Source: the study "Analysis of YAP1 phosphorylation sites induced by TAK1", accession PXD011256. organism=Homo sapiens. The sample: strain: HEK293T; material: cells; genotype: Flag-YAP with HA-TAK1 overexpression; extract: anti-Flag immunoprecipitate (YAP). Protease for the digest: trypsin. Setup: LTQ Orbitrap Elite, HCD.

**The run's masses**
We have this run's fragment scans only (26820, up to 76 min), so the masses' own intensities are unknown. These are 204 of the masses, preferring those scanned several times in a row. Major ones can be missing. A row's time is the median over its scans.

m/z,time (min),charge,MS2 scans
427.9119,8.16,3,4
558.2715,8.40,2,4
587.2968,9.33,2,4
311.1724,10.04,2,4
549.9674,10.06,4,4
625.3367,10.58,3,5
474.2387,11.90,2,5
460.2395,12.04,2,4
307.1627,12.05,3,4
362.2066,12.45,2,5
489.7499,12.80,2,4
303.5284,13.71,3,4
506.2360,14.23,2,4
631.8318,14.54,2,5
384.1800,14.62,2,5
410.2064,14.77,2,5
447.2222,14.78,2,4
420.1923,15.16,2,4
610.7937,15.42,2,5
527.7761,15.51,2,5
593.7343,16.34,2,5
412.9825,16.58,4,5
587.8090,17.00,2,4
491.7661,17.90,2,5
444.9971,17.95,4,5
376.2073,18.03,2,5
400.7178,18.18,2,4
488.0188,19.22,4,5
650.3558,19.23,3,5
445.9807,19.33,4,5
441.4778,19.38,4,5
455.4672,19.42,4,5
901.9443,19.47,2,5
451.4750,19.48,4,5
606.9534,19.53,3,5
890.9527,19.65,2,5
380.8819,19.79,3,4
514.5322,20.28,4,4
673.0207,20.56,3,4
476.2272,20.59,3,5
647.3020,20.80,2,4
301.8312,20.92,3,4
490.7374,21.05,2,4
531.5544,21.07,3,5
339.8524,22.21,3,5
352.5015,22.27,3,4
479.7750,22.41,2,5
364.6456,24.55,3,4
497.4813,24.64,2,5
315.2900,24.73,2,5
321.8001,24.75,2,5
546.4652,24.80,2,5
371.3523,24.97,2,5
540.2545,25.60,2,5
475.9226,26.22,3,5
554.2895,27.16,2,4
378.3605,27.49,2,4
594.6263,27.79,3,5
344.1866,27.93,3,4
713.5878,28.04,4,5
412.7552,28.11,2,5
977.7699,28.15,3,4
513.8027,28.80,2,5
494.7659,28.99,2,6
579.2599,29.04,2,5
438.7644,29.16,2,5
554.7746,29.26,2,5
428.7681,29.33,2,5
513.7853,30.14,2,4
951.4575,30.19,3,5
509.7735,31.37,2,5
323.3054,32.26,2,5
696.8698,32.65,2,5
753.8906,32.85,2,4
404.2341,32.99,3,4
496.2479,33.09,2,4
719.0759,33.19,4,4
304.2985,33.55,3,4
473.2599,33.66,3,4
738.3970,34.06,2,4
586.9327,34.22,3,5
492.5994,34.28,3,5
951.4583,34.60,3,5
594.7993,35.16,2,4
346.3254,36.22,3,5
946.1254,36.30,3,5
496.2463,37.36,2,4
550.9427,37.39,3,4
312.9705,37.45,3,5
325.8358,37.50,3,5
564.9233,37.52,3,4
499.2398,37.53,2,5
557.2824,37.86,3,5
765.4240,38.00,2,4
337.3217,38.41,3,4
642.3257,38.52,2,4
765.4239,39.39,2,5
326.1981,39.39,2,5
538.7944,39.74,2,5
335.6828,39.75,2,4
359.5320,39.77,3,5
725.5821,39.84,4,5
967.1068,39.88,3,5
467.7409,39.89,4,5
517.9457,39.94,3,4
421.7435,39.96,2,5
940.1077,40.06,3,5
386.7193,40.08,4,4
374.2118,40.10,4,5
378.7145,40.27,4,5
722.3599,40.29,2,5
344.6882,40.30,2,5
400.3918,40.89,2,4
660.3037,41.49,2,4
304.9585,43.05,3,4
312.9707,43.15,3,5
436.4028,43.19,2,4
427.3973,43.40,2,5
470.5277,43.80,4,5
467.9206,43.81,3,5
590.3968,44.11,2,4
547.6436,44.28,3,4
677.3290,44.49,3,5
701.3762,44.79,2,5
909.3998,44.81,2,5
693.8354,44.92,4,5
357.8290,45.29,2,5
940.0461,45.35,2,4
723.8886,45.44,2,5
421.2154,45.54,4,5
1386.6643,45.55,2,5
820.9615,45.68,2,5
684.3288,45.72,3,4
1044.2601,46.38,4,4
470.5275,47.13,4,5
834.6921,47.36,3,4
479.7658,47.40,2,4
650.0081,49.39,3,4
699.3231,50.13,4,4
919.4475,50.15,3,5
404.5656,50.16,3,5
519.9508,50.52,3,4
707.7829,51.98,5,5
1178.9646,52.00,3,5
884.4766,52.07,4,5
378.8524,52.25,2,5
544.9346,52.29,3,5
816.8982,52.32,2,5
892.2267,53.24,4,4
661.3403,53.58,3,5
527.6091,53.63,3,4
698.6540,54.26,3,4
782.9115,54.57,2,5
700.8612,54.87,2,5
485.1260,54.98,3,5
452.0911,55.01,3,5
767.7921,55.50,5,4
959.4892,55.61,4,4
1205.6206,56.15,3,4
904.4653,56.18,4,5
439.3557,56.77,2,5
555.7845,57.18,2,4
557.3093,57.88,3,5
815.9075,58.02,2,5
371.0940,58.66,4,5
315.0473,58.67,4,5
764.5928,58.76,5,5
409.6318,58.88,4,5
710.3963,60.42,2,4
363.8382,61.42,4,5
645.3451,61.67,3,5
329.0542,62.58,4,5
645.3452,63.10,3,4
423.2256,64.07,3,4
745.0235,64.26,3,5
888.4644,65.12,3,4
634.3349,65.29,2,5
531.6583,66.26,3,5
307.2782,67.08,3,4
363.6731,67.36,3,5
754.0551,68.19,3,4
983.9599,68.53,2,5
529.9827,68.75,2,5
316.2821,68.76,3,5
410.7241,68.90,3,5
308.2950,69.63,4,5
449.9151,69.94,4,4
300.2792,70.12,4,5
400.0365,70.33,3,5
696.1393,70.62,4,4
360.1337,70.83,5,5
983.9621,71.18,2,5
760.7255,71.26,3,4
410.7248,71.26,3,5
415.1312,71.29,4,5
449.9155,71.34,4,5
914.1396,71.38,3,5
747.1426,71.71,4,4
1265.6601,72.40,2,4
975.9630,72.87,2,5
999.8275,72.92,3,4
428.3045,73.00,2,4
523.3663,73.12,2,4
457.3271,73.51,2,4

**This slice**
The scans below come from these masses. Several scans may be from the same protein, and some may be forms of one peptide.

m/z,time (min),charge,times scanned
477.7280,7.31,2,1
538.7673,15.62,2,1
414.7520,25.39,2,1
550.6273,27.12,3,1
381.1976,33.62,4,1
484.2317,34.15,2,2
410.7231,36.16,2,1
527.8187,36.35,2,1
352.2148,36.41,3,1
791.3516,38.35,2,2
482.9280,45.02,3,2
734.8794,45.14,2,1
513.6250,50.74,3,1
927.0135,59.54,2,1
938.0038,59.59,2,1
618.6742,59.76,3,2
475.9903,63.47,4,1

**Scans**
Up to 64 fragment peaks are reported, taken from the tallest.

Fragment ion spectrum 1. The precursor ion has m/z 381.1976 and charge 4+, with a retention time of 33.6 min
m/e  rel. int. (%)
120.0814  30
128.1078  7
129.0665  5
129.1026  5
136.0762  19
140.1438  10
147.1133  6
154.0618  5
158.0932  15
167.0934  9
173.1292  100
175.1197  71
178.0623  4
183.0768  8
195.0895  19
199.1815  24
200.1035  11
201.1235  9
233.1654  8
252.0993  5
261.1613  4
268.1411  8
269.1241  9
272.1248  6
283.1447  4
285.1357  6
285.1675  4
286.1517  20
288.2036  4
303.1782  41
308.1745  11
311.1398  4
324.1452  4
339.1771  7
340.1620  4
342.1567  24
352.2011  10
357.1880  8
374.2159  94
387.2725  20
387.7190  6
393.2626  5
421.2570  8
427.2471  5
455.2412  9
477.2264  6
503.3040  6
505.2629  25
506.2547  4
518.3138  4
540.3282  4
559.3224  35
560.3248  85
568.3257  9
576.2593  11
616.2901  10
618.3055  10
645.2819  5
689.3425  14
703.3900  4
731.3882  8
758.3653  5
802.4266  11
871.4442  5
Annotated peaks:
imm(F) 120.0814
imm(Y) 136.0762
y_1-NH3 158.0932
int(GH-CO) 167.0934
y_1 175.1197
int(GH) 195.0895
a_2 199.1815
int(AQ) 200.1035
int(FY-CO) 283.1447
int(HF) 285.1357
y_2-H2O 285.1675
y_2-NH3 286.1517
y_2 303.1782
int(IGH) 308.1745
int(FY) 311.1398
int(GHF) 342.1567
y_3-NH3 357.1880
y_3 374.2159
a_4 393.2626
b_4 421.2570
int(IGHF) 455.2412
a_5 540.3282
b_5 568.3257
y_5-NH3 616.2901
a_6 703.3900
b_6 731.3882
b_7 802.4266
b_8-H2O 871.4442
Ranking:
#1 IIGHFYASQMAQR, probability 99%

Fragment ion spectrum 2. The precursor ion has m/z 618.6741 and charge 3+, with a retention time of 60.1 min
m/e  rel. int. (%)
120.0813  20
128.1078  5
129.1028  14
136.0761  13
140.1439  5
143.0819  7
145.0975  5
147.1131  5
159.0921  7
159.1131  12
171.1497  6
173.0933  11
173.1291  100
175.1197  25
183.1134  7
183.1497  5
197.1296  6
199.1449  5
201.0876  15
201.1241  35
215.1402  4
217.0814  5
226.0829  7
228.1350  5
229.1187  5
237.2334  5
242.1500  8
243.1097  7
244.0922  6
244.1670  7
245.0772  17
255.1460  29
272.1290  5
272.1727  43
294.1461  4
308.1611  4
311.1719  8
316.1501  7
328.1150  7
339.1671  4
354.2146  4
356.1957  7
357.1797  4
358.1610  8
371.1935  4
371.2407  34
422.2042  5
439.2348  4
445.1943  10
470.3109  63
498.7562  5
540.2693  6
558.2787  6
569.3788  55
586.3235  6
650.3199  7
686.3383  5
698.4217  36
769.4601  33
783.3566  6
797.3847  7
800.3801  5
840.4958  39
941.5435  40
Annotated peaks:
int(AA) 143.0819
int(TA-CO) 145.0975
int(VV-CO) 171.1497
int(TA) 173.0933
a_2 173.1291
y_1 175.1197
b_2-H2O 183.1134
int(VP) 197.1296
int(VV) 199.1449
int(AE) 201.0876
b_2 201.1241
int(LT) 215.1402
int(N(+0.98)E-CO) 217.0814
int(NL) 228.1350
int(EV) 229.1187
int(LQ) 242.1500
int(QN) 243.1097
int(N(+0.98)E) 245.0772
y_2-NH3 255.1460
y_2 272.1727
b_3 316.1501
y_3-NH3 354.2146
int(LQN) 356.1957
int(N(+0.98)EL) 358.1610
int(ELQ) 371.1935
y_3 371.2407
b_4 445.1943
y_4 470.3109
b_5-H2O 540.2693
b_5 558.2787
y_5 569.3788
b_6 686.3383
y_6 698.4217
y_7 769.4601
b_7-NH3 783.3566
b_7 800.3801
y_8 840.4958
y_9 941.5435
Ranking:
#1 TVN(+0.98)ELQNLTAAEVVVPR, probability 99%

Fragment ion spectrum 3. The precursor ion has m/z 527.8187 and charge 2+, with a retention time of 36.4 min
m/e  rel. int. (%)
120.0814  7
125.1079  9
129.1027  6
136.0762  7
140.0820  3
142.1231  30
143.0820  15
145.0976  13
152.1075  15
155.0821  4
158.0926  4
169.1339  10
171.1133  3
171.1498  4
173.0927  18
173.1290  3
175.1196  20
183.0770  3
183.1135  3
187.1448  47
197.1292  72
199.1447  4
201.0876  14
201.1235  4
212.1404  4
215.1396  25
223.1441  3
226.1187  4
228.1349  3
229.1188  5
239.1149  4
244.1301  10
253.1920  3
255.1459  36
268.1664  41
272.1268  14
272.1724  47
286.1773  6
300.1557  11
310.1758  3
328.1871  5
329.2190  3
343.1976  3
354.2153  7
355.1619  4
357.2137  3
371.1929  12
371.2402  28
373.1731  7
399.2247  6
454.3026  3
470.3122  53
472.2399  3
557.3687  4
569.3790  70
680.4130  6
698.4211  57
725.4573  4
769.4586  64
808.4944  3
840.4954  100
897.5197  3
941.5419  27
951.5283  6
Relative to scan 2, the neutral mass is about 799.38 Da lighter. Shared peaks include scan 2's y_2, y_3, y_4, y_5, y_6, y_7, y_8 and y_9.
Annotated peaks:
int(AA) 143.0820
int(TA-CO) 145.0976
int(TA-H2O) 155.0821
y_1-NH3 158.0926
int(VV-CO) 171.1498
int(TA) 173.0927
y_1 175.1196
int(AE-H2O) 183.0770
a_2 187.1448
b_2-H2O 197.1292
int(VV) 199.1447
int(AE) 201.0876
int(EV-CO) 201.1235
b_2 215.1396
int(TAA-H2O) 226.1187
int(EV) 229.1188
int(TAA) 244.1301
y_2-NH3 255.1459
b_3-H2O 268.1664
int(AAE) 272.1268
y_2 272.1724
b_3 286.1773
int(AEV) 300.1557
int(EVV-H2O) 310.1758
int(EVV) 328.1871
a_4 329.2190
y_3-NH3 354.2153
b_4 357.2137
int(AAEV) 371.1929
y_3 371.2402
int(TAAE) 373.1731
int(AEVV) 399.2247
y_4 470.3122
y_5 569.3790
y_6-H2O 680.4130
y_6 698.4211
y_7 769.4586
y_8 840.4954
y_9 941.5419
Ranking:
#1 LTAAEVVVPR, probability 99%

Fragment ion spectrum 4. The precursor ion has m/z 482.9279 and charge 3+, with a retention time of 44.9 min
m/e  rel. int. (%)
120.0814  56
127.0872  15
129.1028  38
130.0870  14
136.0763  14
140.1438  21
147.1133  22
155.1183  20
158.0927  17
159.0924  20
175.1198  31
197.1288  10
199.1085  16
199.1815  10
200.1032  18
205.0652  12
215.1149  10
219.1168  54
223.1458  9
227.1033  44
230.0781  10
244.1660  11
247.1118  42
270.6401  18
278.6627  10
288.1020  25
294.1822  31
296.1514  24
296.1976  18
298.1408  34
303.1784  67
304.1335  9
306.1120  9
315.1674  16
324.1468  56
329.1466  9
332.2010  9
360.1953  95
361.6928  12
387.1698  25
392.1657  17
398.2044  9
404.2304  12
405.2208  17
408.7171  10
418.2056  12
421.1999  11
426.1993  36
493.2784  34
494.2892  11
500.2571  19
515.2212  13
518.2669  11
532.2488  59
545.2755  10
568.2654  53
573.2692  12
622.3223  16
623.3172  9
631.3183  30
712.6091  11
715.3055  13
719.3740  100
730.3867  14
Annotated peaks:
imm(F) 120.0814
y_1-H2O 129.1028
y_1-NH3 130.0870
y_1 147.1133
a_2 219.1168
b_2 247.1118
y_2 294.1822
b_3-CH4SO 296.1976
int(PEA) 298.1408
int(EAQ) 329.1466
a_3 332.2010
b_3 360.1953
y_3-H2O 404.2304
y_7++ 408.7171
int(PEAQ) 426.1993
y_4 493.2784
int(PEAQF) 573.2692
y_5 622.3223
y_6 719.3740
Ranking:
#1 M(+15.99)VIITGPPEAQFK, probability 99%

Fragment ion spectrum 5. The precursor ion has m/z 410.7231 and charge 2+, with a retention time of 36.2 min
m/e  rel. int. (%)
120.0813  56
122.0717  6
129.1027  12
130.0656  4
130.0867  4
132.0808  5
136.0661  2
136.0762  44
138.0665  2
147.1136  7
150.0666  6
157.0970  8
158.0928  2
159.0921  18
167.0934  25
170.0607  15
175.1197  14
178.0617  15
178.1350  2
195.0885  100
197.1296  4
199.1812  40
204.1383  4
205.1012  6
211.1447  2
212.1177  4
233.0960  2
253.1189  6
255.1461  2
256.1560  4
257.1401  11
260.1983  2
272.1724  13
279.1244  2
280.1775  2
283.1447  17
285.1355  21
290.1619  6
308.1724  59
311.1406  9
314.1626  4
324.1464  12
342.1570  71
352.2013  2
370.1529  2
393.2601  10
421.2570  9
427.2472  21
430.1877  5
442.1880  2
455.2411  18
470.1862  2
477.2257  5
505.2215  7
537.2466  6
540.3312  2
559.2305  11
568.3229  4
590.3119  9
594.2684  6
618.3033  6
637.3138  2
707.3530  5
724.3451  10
Annotated peaks:
imm(F) 120.0813
imm(Y) 136.0762
a_2 199.1812
y_2 253.1189
int(IGH) 308.1724
int(GHF) 342.1570
a_4 393.2601
b_4 421.2570
int(IGHF) 455.2411
int(GHFY) 505.2215
y_4 537.2466
a_5 540.3312
b_5 568.3229
y_5 594.2684
y_6 707.3530
Ranking:
#1 IIGHFYA, probability 80%

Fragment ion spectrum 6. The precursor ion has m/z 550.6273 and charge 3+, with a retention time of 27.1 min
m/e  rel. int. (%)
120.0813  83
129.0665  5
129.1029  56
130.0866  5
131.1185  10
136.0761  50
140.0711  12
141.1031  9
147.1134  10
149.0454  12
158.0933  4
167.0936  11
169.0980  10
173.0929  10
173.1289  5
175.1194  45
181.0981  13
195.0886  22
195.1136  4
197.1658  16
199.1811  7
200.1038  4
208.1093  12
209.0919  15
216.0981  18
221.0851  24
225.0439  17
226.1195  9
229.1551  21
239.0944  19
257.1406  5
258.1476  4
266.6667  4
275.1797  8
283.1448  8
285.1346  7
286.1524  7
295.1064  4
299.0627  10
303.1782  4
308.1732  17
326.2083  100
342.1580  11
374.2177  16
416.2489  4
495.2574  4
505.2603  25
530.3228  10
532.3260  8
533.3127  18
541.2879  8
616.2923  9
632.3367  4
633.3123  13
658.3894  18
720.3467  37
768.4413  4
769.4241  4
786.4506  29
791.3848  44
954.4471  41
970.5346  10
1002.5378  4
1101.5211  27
Against scan 1, this peptide measures about 128.10 Da heavier. Shared peaks include scan 1's y_1, y_2 and y_3.
Annotated peaks:
imm(F) 120.0813
imm(Y) 136.0761
y_1-NH3 158.0933
int(GH-CO) 167.0936
y_1 175.1194
int(GH) 195.0886
int(AQ) 200.1038
int(SQ) 216.0981
int(HF-CO) 257.1406
b_5-NH3++ 266.6667
b_5++ 275.1797
int(HF) 285.1346
y_2-NH3 286.1524
y_2 303.1782
int(IGH) 308.1732
int(GHF) 342.1580
y_3 374.2177
y_4 505.2603
b_5-NH3 532.3260
y_5-NH3 616.2923
y_5 633.3123
y_6 720.3467
y_7 791.3848
y_8 954.4471
y_9 1101.5211
Ranking:
#1 KIIGHFYASQMAQR, probability 99%

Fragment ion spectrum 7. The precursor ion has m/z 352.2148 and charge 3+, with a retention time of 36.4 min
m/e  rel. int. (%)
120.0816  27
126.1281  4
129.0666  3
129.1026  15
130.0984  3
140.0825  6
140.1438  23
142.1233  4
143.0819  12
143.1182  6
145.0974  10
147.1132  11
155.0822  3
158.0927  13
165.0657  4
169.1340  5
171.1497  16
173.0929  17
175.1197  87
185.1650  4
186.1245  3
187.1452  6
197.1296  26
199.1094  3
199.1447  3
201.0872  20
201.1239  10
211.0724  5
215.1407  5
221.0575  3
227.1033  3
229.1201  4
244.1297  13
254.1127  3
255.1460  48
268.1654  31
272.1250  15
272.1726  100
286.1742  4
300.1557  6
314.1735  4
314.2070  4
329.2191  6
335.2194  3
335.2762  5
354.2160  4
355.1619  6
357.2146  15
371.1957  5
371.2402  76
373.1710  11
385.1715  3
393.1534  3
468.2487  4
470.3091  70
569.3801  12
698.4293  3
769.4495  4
Same neutral mass as scan 3, in a different charge state and at about the same time. Shared peaks include scan 3's b_4, y_1, y_2, y_3, y_4, y_5, y_6 and y_7.
Annotated peaks:
int(AA) 143.0819
int(TA-CO) 145.0974
int(TA-H2O) 155.0822
y_1-NH3 158.0927
int(VV-CO) 171.1497
int(TA) 173.0929
y_1 175.1197
y_3++ 186.1245
a_2 187.1452
b_2-H2O 197.1296
int(VV) 199.1447
int(AE) 201.0872
int(EV-CO) 201.1239
b_2 215.1407
int(EV) 229.1201
int(TAA) 244.1297
int(AAE-H2O) 254.1127
y_2-NH3 255.1460
b_3-H2O 268.1654
int(AAE) 272.1250
y_2 272.1726
b_3 286.1742
int(AEV) 300.1557
a_4 329.2191
y_3-NH3 354.2160
b_4 357.2146
int(AAEV) 371.1957
y_3 371.2402
int(TAAE) 373.1710
b_5-H2O 468.2487
y_4 470.3091
y_5 569.3801
y_6 698.4293
y_7 769.4495
Ranking:
#1 LTAAEVVVPR, probability 99%

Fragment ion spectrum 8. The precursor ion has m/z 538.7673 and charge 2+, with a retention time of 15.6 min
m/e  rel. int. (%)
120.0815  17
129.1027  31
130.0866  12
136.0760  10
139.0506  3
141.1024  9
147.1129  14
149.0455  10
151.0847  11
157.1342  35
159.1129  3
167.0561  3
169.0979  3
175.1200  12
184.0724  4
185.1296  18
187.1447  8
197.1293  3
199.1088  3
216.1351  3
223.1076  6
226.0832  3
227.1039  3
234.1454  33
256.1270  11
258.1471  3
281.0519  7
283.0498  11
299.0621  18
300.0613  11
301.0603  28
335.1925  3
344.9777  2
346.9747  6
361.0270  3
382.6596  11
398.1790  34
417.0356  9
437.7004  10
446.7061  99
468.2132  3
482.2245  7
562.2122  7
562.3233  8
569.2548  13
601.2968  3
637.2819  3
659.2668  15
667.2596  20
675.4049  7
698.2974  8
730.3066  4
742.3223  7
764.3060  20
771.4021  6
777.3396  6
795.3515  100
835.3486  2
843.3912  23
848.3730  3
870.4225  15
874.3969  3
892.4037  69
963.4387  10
Annotated peaks:
y_1-H2O 129.1027
y_1-NH3 130.0866
int(AP-CO) 141.1024
y_1 147.1129
a_2 157.1342
int(AP) 169.0979
b_2 185.1296
int(TP) 199.1088
y_2-H2O 216.1351
int(PE) 227.1039
y_2 234.1454
y_7++ 398.1790
y_8-H2O++ 437.7004
y_8++ 446.7061
y_9++ 482.2245
int(PETPD(+21.98)) 562.2122
y_5 569.2548
int(PPETPD(+21.98)) 659.2668
y_6 698.2974
y_7-H2O 777.3396
y_7 795.3515
b_8 843.3912
y_8-H2O 874.3969
y_8 892.4037
y_9 963.4387
Ranking:
#1 IAPPETPDSK with a sodium ion in place of a proton (+21.982 Da) (unlocalised), probability 90%

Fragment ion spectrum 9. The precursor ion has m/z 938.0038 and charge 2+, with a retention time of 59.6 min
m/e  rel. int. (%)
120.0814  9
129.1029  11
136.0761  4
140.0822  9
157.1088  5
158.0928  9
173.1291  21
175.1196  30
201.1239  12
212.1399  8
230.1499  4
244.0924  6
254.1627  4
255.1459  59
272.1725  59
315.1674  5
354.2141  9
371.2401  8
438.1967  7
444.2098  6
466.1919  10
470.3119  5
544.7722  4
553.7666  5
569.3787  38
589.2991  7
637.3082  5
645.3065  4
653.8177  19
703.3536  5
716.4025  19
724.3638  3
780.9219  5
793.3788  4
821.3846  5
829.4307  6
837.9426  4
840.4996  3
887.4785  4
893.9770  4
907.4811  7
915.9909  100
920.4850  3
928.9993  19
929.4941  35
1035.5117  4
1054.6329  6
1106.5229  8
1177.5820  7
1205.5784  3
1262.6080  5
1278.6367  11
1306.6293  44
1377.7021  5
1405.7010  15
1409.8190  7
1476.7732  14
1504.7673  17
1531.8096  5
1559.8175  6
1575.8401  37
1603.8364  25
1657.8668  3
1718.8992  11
Relative to scan 2, this peptide measures about 20.99 Da heavier. Recurring here: that scan's b_2, y_1, y_2, y_3, y_4, y_5 and y_8. Moved by the same mass: that scan's b_4 to 466.1919, b_7 to 821.3846.
Annotated peaks:
y_1-H2O 157.1088
y_1-NH3 158.0928
a_2 173.1291
y_1 175.1196
b_2 201.1239
y_2-H2O 254.1627
y_2-NH3 255.1459
y_2 272.1725
b_3 315.1674
y_3-NH3 354.2141
y_3 371.2401
a_4 438.1967
b_4 466.1919
y_4 470.3119
y_5 569.3787
y_14++ 780.9219
a_7 793.3788
b_7 821.3846
y_15-NH3++ 829.4307
y_15++ 837.9426
y_8 840.4996
y_16++ 887.4785
prec-H2O++ 928.9993
prec-NH3++ 929.4941
b_9 1035.5117
y_10 1054.6329
b_11 1177.5820
a_12 1278.6367
b_12 1306.6293
a_13 1377.7021
b_13 1405.7010
y_13 1409.8190
a_14 1476.7732
b_14 1504.7673
a_15 1575.8401
b_15 1603.8364
y_15-NH3 1657.8668
Ranking:
#1 TVNELQNLTAAEVVVPR and a sodium ion in place of a proton (+21.982 Da), position not fixed by the fragments, probability 90%

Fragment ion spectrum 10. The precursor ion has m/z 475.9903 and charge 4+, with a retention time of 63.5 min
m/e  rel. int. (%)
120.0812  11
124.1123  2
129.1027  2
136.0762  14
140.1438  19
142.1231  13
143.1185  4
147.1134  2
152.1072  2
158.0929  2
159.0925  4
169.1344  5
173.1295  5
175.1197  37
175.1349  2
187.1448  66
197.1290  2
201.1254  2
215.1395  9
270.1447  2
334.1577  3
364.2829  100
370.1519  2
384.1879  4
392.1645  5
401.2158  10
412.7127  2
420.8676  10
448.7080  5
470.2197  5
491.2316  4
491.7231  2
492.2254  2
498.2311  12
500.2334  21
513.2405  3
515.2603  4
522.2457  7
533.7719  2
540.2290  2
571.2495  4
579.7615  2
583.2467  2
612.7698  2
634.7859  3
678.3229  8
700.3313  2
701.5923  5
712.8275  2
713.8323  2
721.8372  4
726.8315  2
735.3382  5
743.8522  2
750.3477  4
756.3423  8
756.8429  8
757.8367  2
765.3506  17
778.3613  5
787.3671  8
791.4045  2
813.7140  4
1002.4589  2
Annotated peaks:
imm(Y) 136.0762
y_1-NH3 158.0929
y_1 175.1197
a_2 187.1448
b_2-H2O 197.1290
b_2 215.1395
y_3-NH3 384.1879
y_3 401.2158
y_4-NH3 498.2311
y_4 515.2603
y_9-NH3++ 571.2495
y_9++ 579.7615
y_10-H2O++ 634.7859
y_5 678.3229
y_11++ 700.3313
y_12-NH3++ 735.3382
y_12++ 743.8522
y_13-H2O++ 778.3613
y_13++ 787.3671
y_6 791.4045
Ranking:
#1 ITISSLQDLTLYNPER with a calcium ion in place of two protons (+37.947 Da) (unlocalised), probability 90%

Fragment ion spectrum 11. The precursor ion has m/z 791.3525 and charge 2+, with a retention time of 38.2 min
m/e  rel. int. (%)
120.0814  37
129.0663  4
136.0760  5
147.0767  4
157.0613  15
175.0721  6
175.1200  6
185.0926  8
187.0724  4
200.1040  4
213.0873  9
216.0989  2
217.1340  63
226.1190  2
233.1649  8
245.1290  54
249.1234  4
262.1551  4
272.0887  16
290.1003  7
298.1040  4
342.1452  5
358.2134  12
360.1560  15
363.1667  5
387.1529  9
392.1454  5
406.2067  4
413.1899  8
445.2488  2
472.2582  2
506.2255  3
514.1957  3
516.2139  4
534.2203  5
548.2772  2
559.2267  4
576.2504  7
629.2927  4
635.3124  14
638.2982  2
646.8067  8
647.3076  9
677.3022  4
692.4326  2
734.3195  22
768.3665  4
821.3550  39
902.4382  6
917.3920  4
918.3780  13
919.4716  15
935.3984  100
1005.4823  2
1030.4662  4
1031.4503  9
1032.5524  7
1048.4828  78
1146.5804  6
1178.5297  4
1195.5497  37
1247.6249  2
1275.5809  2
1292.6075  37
Annotated peaks: -
Ranking: unassigned

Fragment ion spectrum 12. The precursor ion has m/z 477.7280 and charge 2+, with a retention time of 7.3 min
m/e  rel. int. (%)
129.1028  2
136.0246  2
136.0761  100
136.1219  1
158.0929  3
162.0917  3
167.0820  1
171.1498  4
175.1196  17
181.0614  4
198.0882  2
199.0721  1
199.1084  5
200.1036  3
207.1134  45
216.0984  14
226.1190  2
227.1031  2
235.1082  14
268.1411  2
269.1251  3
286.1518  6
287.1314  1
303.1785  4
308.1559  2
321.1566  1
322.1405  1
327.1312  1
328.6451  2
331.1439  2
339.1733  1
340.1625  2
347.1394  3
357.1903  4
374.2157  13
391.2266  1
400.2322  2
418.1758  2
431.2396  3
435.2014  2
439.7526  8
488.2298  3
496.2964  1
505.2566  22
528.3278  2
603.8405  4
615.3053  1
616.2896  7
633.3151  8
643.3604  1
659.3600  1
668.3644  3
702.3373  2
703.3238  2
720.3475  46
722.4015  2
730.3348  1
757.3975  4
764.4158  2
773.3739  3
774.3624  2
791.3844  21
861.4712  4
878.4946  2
Against scan 1, the neutral mass is about 567.32 Da lighter. Shared peaks include that scan's y_1, y_2 and y_3. Moved by the same mass: that scan's b_7 to 235.1082 (b_2 here).
Annotated peaks:
imm(Y) 136.0761
y_1-NH3 158.0929
y_1 175.1196
int(SQ-H2O) 198.0882
int(AQ) 200.1036
a_2 207.1134
int(SQ) 216.0984
b_2 235.1082
y_2-NH3 286.1518
y_2 303.1785
b_3 322.1405
int(QMA) 331.1439
int(SQM) 347.1394
y_3-NH3 357.1903
y_3 374.2157
int(ASQM) 418.1758
y_4-NH3 488.2298
y_4 505.2566
y_5-NH3 616.2896
y_5 633.3151
y_6-H2O 702.3373
y_6-NH3 703.3238
y_6 720.3475
y_7-H2O 773.3739
y_7-NH3 774.3624
y_7 791.3844
Ranking:
#1 YASQMAQR, probability 99%

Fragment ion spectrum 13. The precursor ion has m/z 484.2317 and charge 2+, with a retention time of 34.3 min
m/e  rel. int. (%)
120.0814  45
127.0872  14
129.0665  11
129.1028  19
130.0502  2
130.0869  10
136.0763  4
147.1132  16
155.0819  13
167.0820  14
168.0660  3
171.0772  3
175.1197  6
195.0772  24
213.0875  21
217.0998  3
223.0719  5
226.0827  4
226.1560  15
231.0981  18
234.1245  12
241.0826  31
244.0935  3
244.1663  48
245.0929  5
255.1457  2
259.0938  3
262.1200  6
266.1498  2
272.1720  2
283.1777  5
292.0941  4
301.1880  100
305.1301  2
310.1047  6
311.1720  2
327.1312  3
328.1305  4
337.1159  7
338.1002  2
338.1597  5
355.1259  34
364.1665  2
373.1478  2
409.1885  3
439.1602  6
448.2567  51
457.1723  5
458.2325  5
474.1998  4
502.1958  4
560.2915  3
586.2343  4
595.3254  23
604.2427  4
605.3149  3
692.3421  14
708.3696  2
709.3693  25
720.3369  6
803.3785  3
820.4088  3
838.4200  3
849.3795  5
Annotated peaks:
imm(F) 120.0814
int(GP-CO) 127.0872
y_1-H2O 129.1028
y_1-NH3 130.0869
y_1 147.1132
int(GP) 155.0819
int(EN-H2O) 226.0827
y_2-H2O 226.1560
a_2 231.0981
int(NF-CO) 234.1245
b_2-H2O 241.0826
int(EN) 244.0935
y_2 244.1663
b_2 259.0938
int(NF) 262.1200
y_3-H2O 283.1777
y_3 301.1880
b_3-H2O 355.1259
int(NFF) 409.1885
y_4 448.2567
b_4-H2O 502.1958
y_5 595.3254
y_6-NH3 692.3421
y_6 709.3693
y_7-H2O 820.4088
y_7 838.4200
Ranking:
#1 EENFFGPK, probability 99%

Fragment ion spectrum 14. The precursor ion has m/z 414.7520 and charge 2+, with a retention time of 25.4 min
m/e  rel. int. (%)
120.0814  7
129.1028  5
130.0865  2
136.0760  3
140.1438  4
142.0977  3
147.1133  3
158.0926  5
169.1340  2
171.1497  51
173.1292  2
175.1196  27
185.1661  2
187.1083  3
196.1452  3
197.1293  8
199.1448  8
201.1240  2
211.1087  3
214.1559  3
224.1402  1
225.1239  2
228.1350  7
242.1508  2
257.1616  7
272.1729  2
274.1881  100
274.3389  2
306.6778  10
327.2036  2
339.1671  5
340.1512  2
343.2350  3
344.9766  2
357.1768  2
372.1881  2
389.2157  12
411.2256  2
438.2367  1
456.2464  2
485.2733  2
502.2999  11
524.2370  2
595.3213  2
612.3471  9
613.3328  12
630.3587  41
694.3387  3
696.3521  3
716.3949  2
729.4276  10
Annotated peaks:
y_1-NH3 158.0926
a_2 171.1497
y_1 175.1196
b_2 199.1448
int(QL-CO) 214.1559
int(VQ) 228.1350
int(QL) 242.1508
y_2-NH3 257.1616
y_2 274.1881
y_5-H2O++ 306.6778
b_3 327.2036
int(QLD) 357.1768
y_3-NH3 372.1881
y_3 389.2157
int(VQLD) 456.2464
y_4-NH3 485.2733
y_4 502.2999
y_5-H2O 612.3471
y_5-NH3 613.3328
y_5 630.3587
y_6 729.4276
Ranking:
#1 VVQLDVR, probability 99%

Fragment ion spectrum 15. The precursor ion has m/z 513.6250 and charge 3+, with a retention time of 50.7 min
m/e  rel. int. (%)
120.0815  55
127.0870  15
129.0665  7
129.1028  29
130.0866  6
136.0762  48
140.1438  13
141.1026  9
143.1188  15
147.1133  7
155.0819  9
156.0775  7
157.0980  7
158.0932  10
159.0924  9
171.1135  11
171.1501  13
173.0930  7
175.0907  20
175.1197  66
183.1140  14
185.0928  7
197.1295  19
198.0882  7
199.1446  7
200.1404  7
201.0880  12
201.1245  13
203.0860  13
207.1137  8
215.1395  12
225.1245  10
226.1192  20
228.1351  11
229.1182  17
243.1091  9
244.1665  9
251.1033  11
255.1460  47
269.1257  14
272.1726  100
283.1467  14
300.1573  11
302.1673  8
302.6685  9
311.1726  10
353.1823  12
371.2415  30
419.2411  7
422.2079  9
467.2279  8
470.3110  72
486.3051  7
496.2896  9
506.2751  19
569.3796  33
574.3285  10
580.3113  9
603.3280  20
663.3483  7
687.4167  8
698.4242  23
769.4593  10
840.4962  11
Compared with scan 3, the neutral mass is about 484.23 Da heavier. The peaks in common include scan 3's y_1, y_2, y_3, y_4, y_5, y_6, y_7 and y_8.
Annotated peaks:
int(TA-H2O) 155.0819
y_1-NH3 158.0932
int(VV-CO) 171.1501
int(TA) 173.0930
y_1 175.1197
int(VP) 197.1295
int(VV) 199.1446
int(NL-CO) 200.1404
int(AE) 201.0880
int(EV-CO) 201.1245
a_2 215.1395
b_2-H2O 225.1245
int(NL) 228.1351
int(EV) 229.1182
int(QN) 243.1091
y_2-NH3 255.1460
y_2 272.1726
int(AEV) 300.1573
b_3-H2O 353.1823
y_3 371.2415
b_4-H2O 467.2279
y_4 470.3110
y_5 569.3796
b_5-H2O 580.3113
y_6 698.4242
y_7 769.4593
y_8 840.4962
Ranking:
#1 ELQNLTAAEVVVPR, probability 99%

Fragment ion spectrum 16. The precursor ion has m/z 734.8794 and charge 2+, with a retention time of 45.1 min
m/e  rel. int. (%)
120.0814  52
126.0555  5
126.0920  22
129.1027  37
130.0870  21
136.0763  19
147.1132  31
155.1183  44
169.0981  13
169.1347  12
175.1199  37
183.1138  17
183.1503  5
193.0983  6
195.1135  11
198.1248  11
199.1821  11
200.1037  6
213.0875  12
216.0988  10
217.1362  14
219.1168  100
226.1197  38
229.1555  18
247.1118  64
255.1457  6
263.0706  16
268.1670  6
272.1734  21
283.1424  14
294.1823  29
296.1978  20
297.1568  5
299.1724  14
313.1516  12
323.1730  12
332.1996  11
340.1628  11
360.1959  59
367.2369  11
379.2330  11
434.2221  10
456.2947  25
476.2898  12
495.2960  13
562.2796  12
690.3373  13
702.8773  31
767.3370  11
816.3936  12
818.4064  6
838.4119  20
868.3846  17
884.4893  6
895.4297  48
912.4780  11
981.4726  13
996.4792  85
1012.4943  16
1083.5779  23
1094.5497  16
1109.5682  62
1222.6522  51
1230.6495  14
Relative to scan 4, this peptide measures about 21.98 Da heavier. The peaks in common include scan 4's b_2, b_3, y_1 and y_2.
Annotated peaks:
imm(F) 120.0814
y_1-H2O 129.1027
y_1-NH3 130.0870
y_1 147.1132
b_2-CH4SO 183.1138
int(PP) 195.1135
int(AQ) 200.1037
a_2 219.1168
b_2 247.1118
y_2 294.1823
b_3-CH4SO 296.1978
a_3 332.1996
b_3 360.1959
prec-CH4SO++ 702.8773
y_7 838.4119
y_8 895.4297
b_9-CH4SO 912.4780
y_9 996.4792
y_10 1109.5682
y_11 1222.6522
Ranking:
#1 M(+15.99)VIITGPPEAQFK + a sodium ion in place of a proton (+21.982 Da) (site open), probability 90%

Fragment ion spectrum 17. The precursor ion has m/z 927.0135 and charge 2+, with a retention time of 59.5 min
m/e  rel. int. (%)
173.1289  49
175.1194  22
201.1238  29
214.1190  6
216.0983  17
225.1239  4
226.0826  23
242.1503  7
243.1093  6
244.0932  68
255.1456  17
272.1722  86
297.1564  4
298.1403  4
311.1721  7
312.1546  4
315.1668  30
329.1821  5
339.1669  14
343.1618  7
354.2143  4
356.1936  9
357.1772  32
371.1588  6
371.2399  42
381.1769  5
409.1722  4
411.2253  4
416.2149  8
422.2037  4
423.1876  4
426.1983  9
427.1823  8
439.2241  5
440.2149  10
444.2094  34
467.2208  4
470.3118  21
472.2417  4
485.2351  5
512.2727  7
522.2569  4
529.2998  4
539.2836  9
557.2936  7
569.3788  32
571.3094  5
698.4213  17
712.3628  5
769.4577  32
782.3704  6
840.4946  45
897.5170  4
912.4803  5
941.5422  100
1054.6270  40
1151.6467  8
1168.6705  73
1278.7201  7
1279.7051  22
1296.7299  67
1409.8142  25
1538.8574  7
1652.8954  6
Relative to scan 2, the neutral mass is about 0.99 Da lighter. Shared peaks include that scan's y_2, y_3, y_4, y_5, y_6, y_7, y_8 and y_9. Moved by the same mass: scan 2's b_3 to 315.1668, b_4 to 444.2094, b_5 to 557.2936.
Annotated peaks:
a_2 173.1289
y_1 175.1194
b_2 201.1238
int(VN) 214.1190
int(NE-CO) 216.0983
int(NE-H2O) 226.0826
int(LQ) 242.1503
int(QN) 243.1093
int(NE) 244.0932
y_2-NH3 255.1456
y_2 272.1722
b_3-H2O 297.1564
b_3-NH3 298.1403
int(NLT-H2O) 311.1721
b_3 315.1668
int(NLT) 329.1821
int(NEL-H2O) 339.1669
int(VNE) 343.1618
y_3-NH3 354.2143
int(LQN) 356.1936
int(NEL) 357.1772
y_3 371.2399
a_4 416.2149
b_4-H2O 426.1983
b_4-NH3 427.1823
b_4 444.2094
y_4 470.3118
int(NELQ) 485.2351
a_5 529.2998
b_5-H2O 539.2836
b_5 557.2936
y_5 569.3788
y_6 698.4213
y_7 769.4577
b_7-NH3 782.3704
y_8 840.4946
b_8 912.4803
y_9 941.5422
y_10 1054.6270
y_11-NH3 1151.6467
y_11 1168.6705
y_12-H2O 1278.7201
y_12-NH3 1279.7051
y_12 1296.7299
y_13 1409.8142
y_14 1538.8574
y_15 1652.8954
Ranking:
#1 TVNELQNLTAAEVVVPR, probability 99%

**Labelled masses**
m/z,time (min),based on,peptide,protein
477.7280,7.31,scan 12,YASQMAQR,IGF2BP1
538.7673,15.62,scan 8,"IAPPETPDSK and a sodium ion in place of a proton (+21.982 Da), position not fixed by the fragments",IGF2BP1
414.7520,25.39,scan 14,VVQLDVR,AIFM1
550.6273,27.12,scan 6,KIIGHFYASQMAQR,IGF2BP1
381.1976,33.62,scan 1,IIGHFYASQMAQR,IGF2BP1
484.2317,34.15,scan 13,EENFFGPK,IGF2BP1
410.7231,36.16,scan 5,IIGHFYA (uncertain),"IGF2BP1, if the peptide is right"
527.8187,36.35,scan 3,LTAAEVVVPR,IGF2BP1
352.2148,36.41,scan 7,LTAAEVVVPR,IGF2BP1
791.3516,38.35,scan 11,unknown,-
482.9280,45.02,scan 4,M(+15.99)VIITGPPEAQFK,IGF2BP1 (or a close relative)
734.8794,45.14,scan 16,M(+15.99)VIITGPPEAQFK with a sodium ion in place of a proton (+21.982 Da); the site is not settled,IGF2BP1 (or a close relative)
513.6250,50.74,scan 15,ELQNLTAAEVVVPR,IGF2BP1
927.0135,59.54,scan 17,TVNELQNLTAAEVVVPR,IGF2BP1
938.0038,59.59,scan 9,"TVNELQNLTAAEVVVPR plus a sodium ion in place of a proton (+21.982 Da), site not determined",IGF2BP1
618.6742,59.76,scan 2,TVN(+0.98)ELQNLTAAEVVVPR,IGF2BP1
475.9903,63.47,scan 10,"ITISSLQDLTLYNPER, carrying a calcium ion in place of two protons (+37.947 Da) at an undetermined site",IGF2BP1

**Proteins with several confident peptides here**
- Scans 1, 2, 3, 4, 6, 7, 8, 9, 10, 12, 13, 15, 16 and 17: 10 peptides of Insulin-like growth factor 2 mRNA-binding protein 1 (IGF2BP1, Q9NZI8). These scans cover residues 310-325, 441-450, 453-465, 476-483, 509-525 and 538-551 of its 577 residues. 1 of the peptides could also come from a close relative. Scan 5 may belong here too.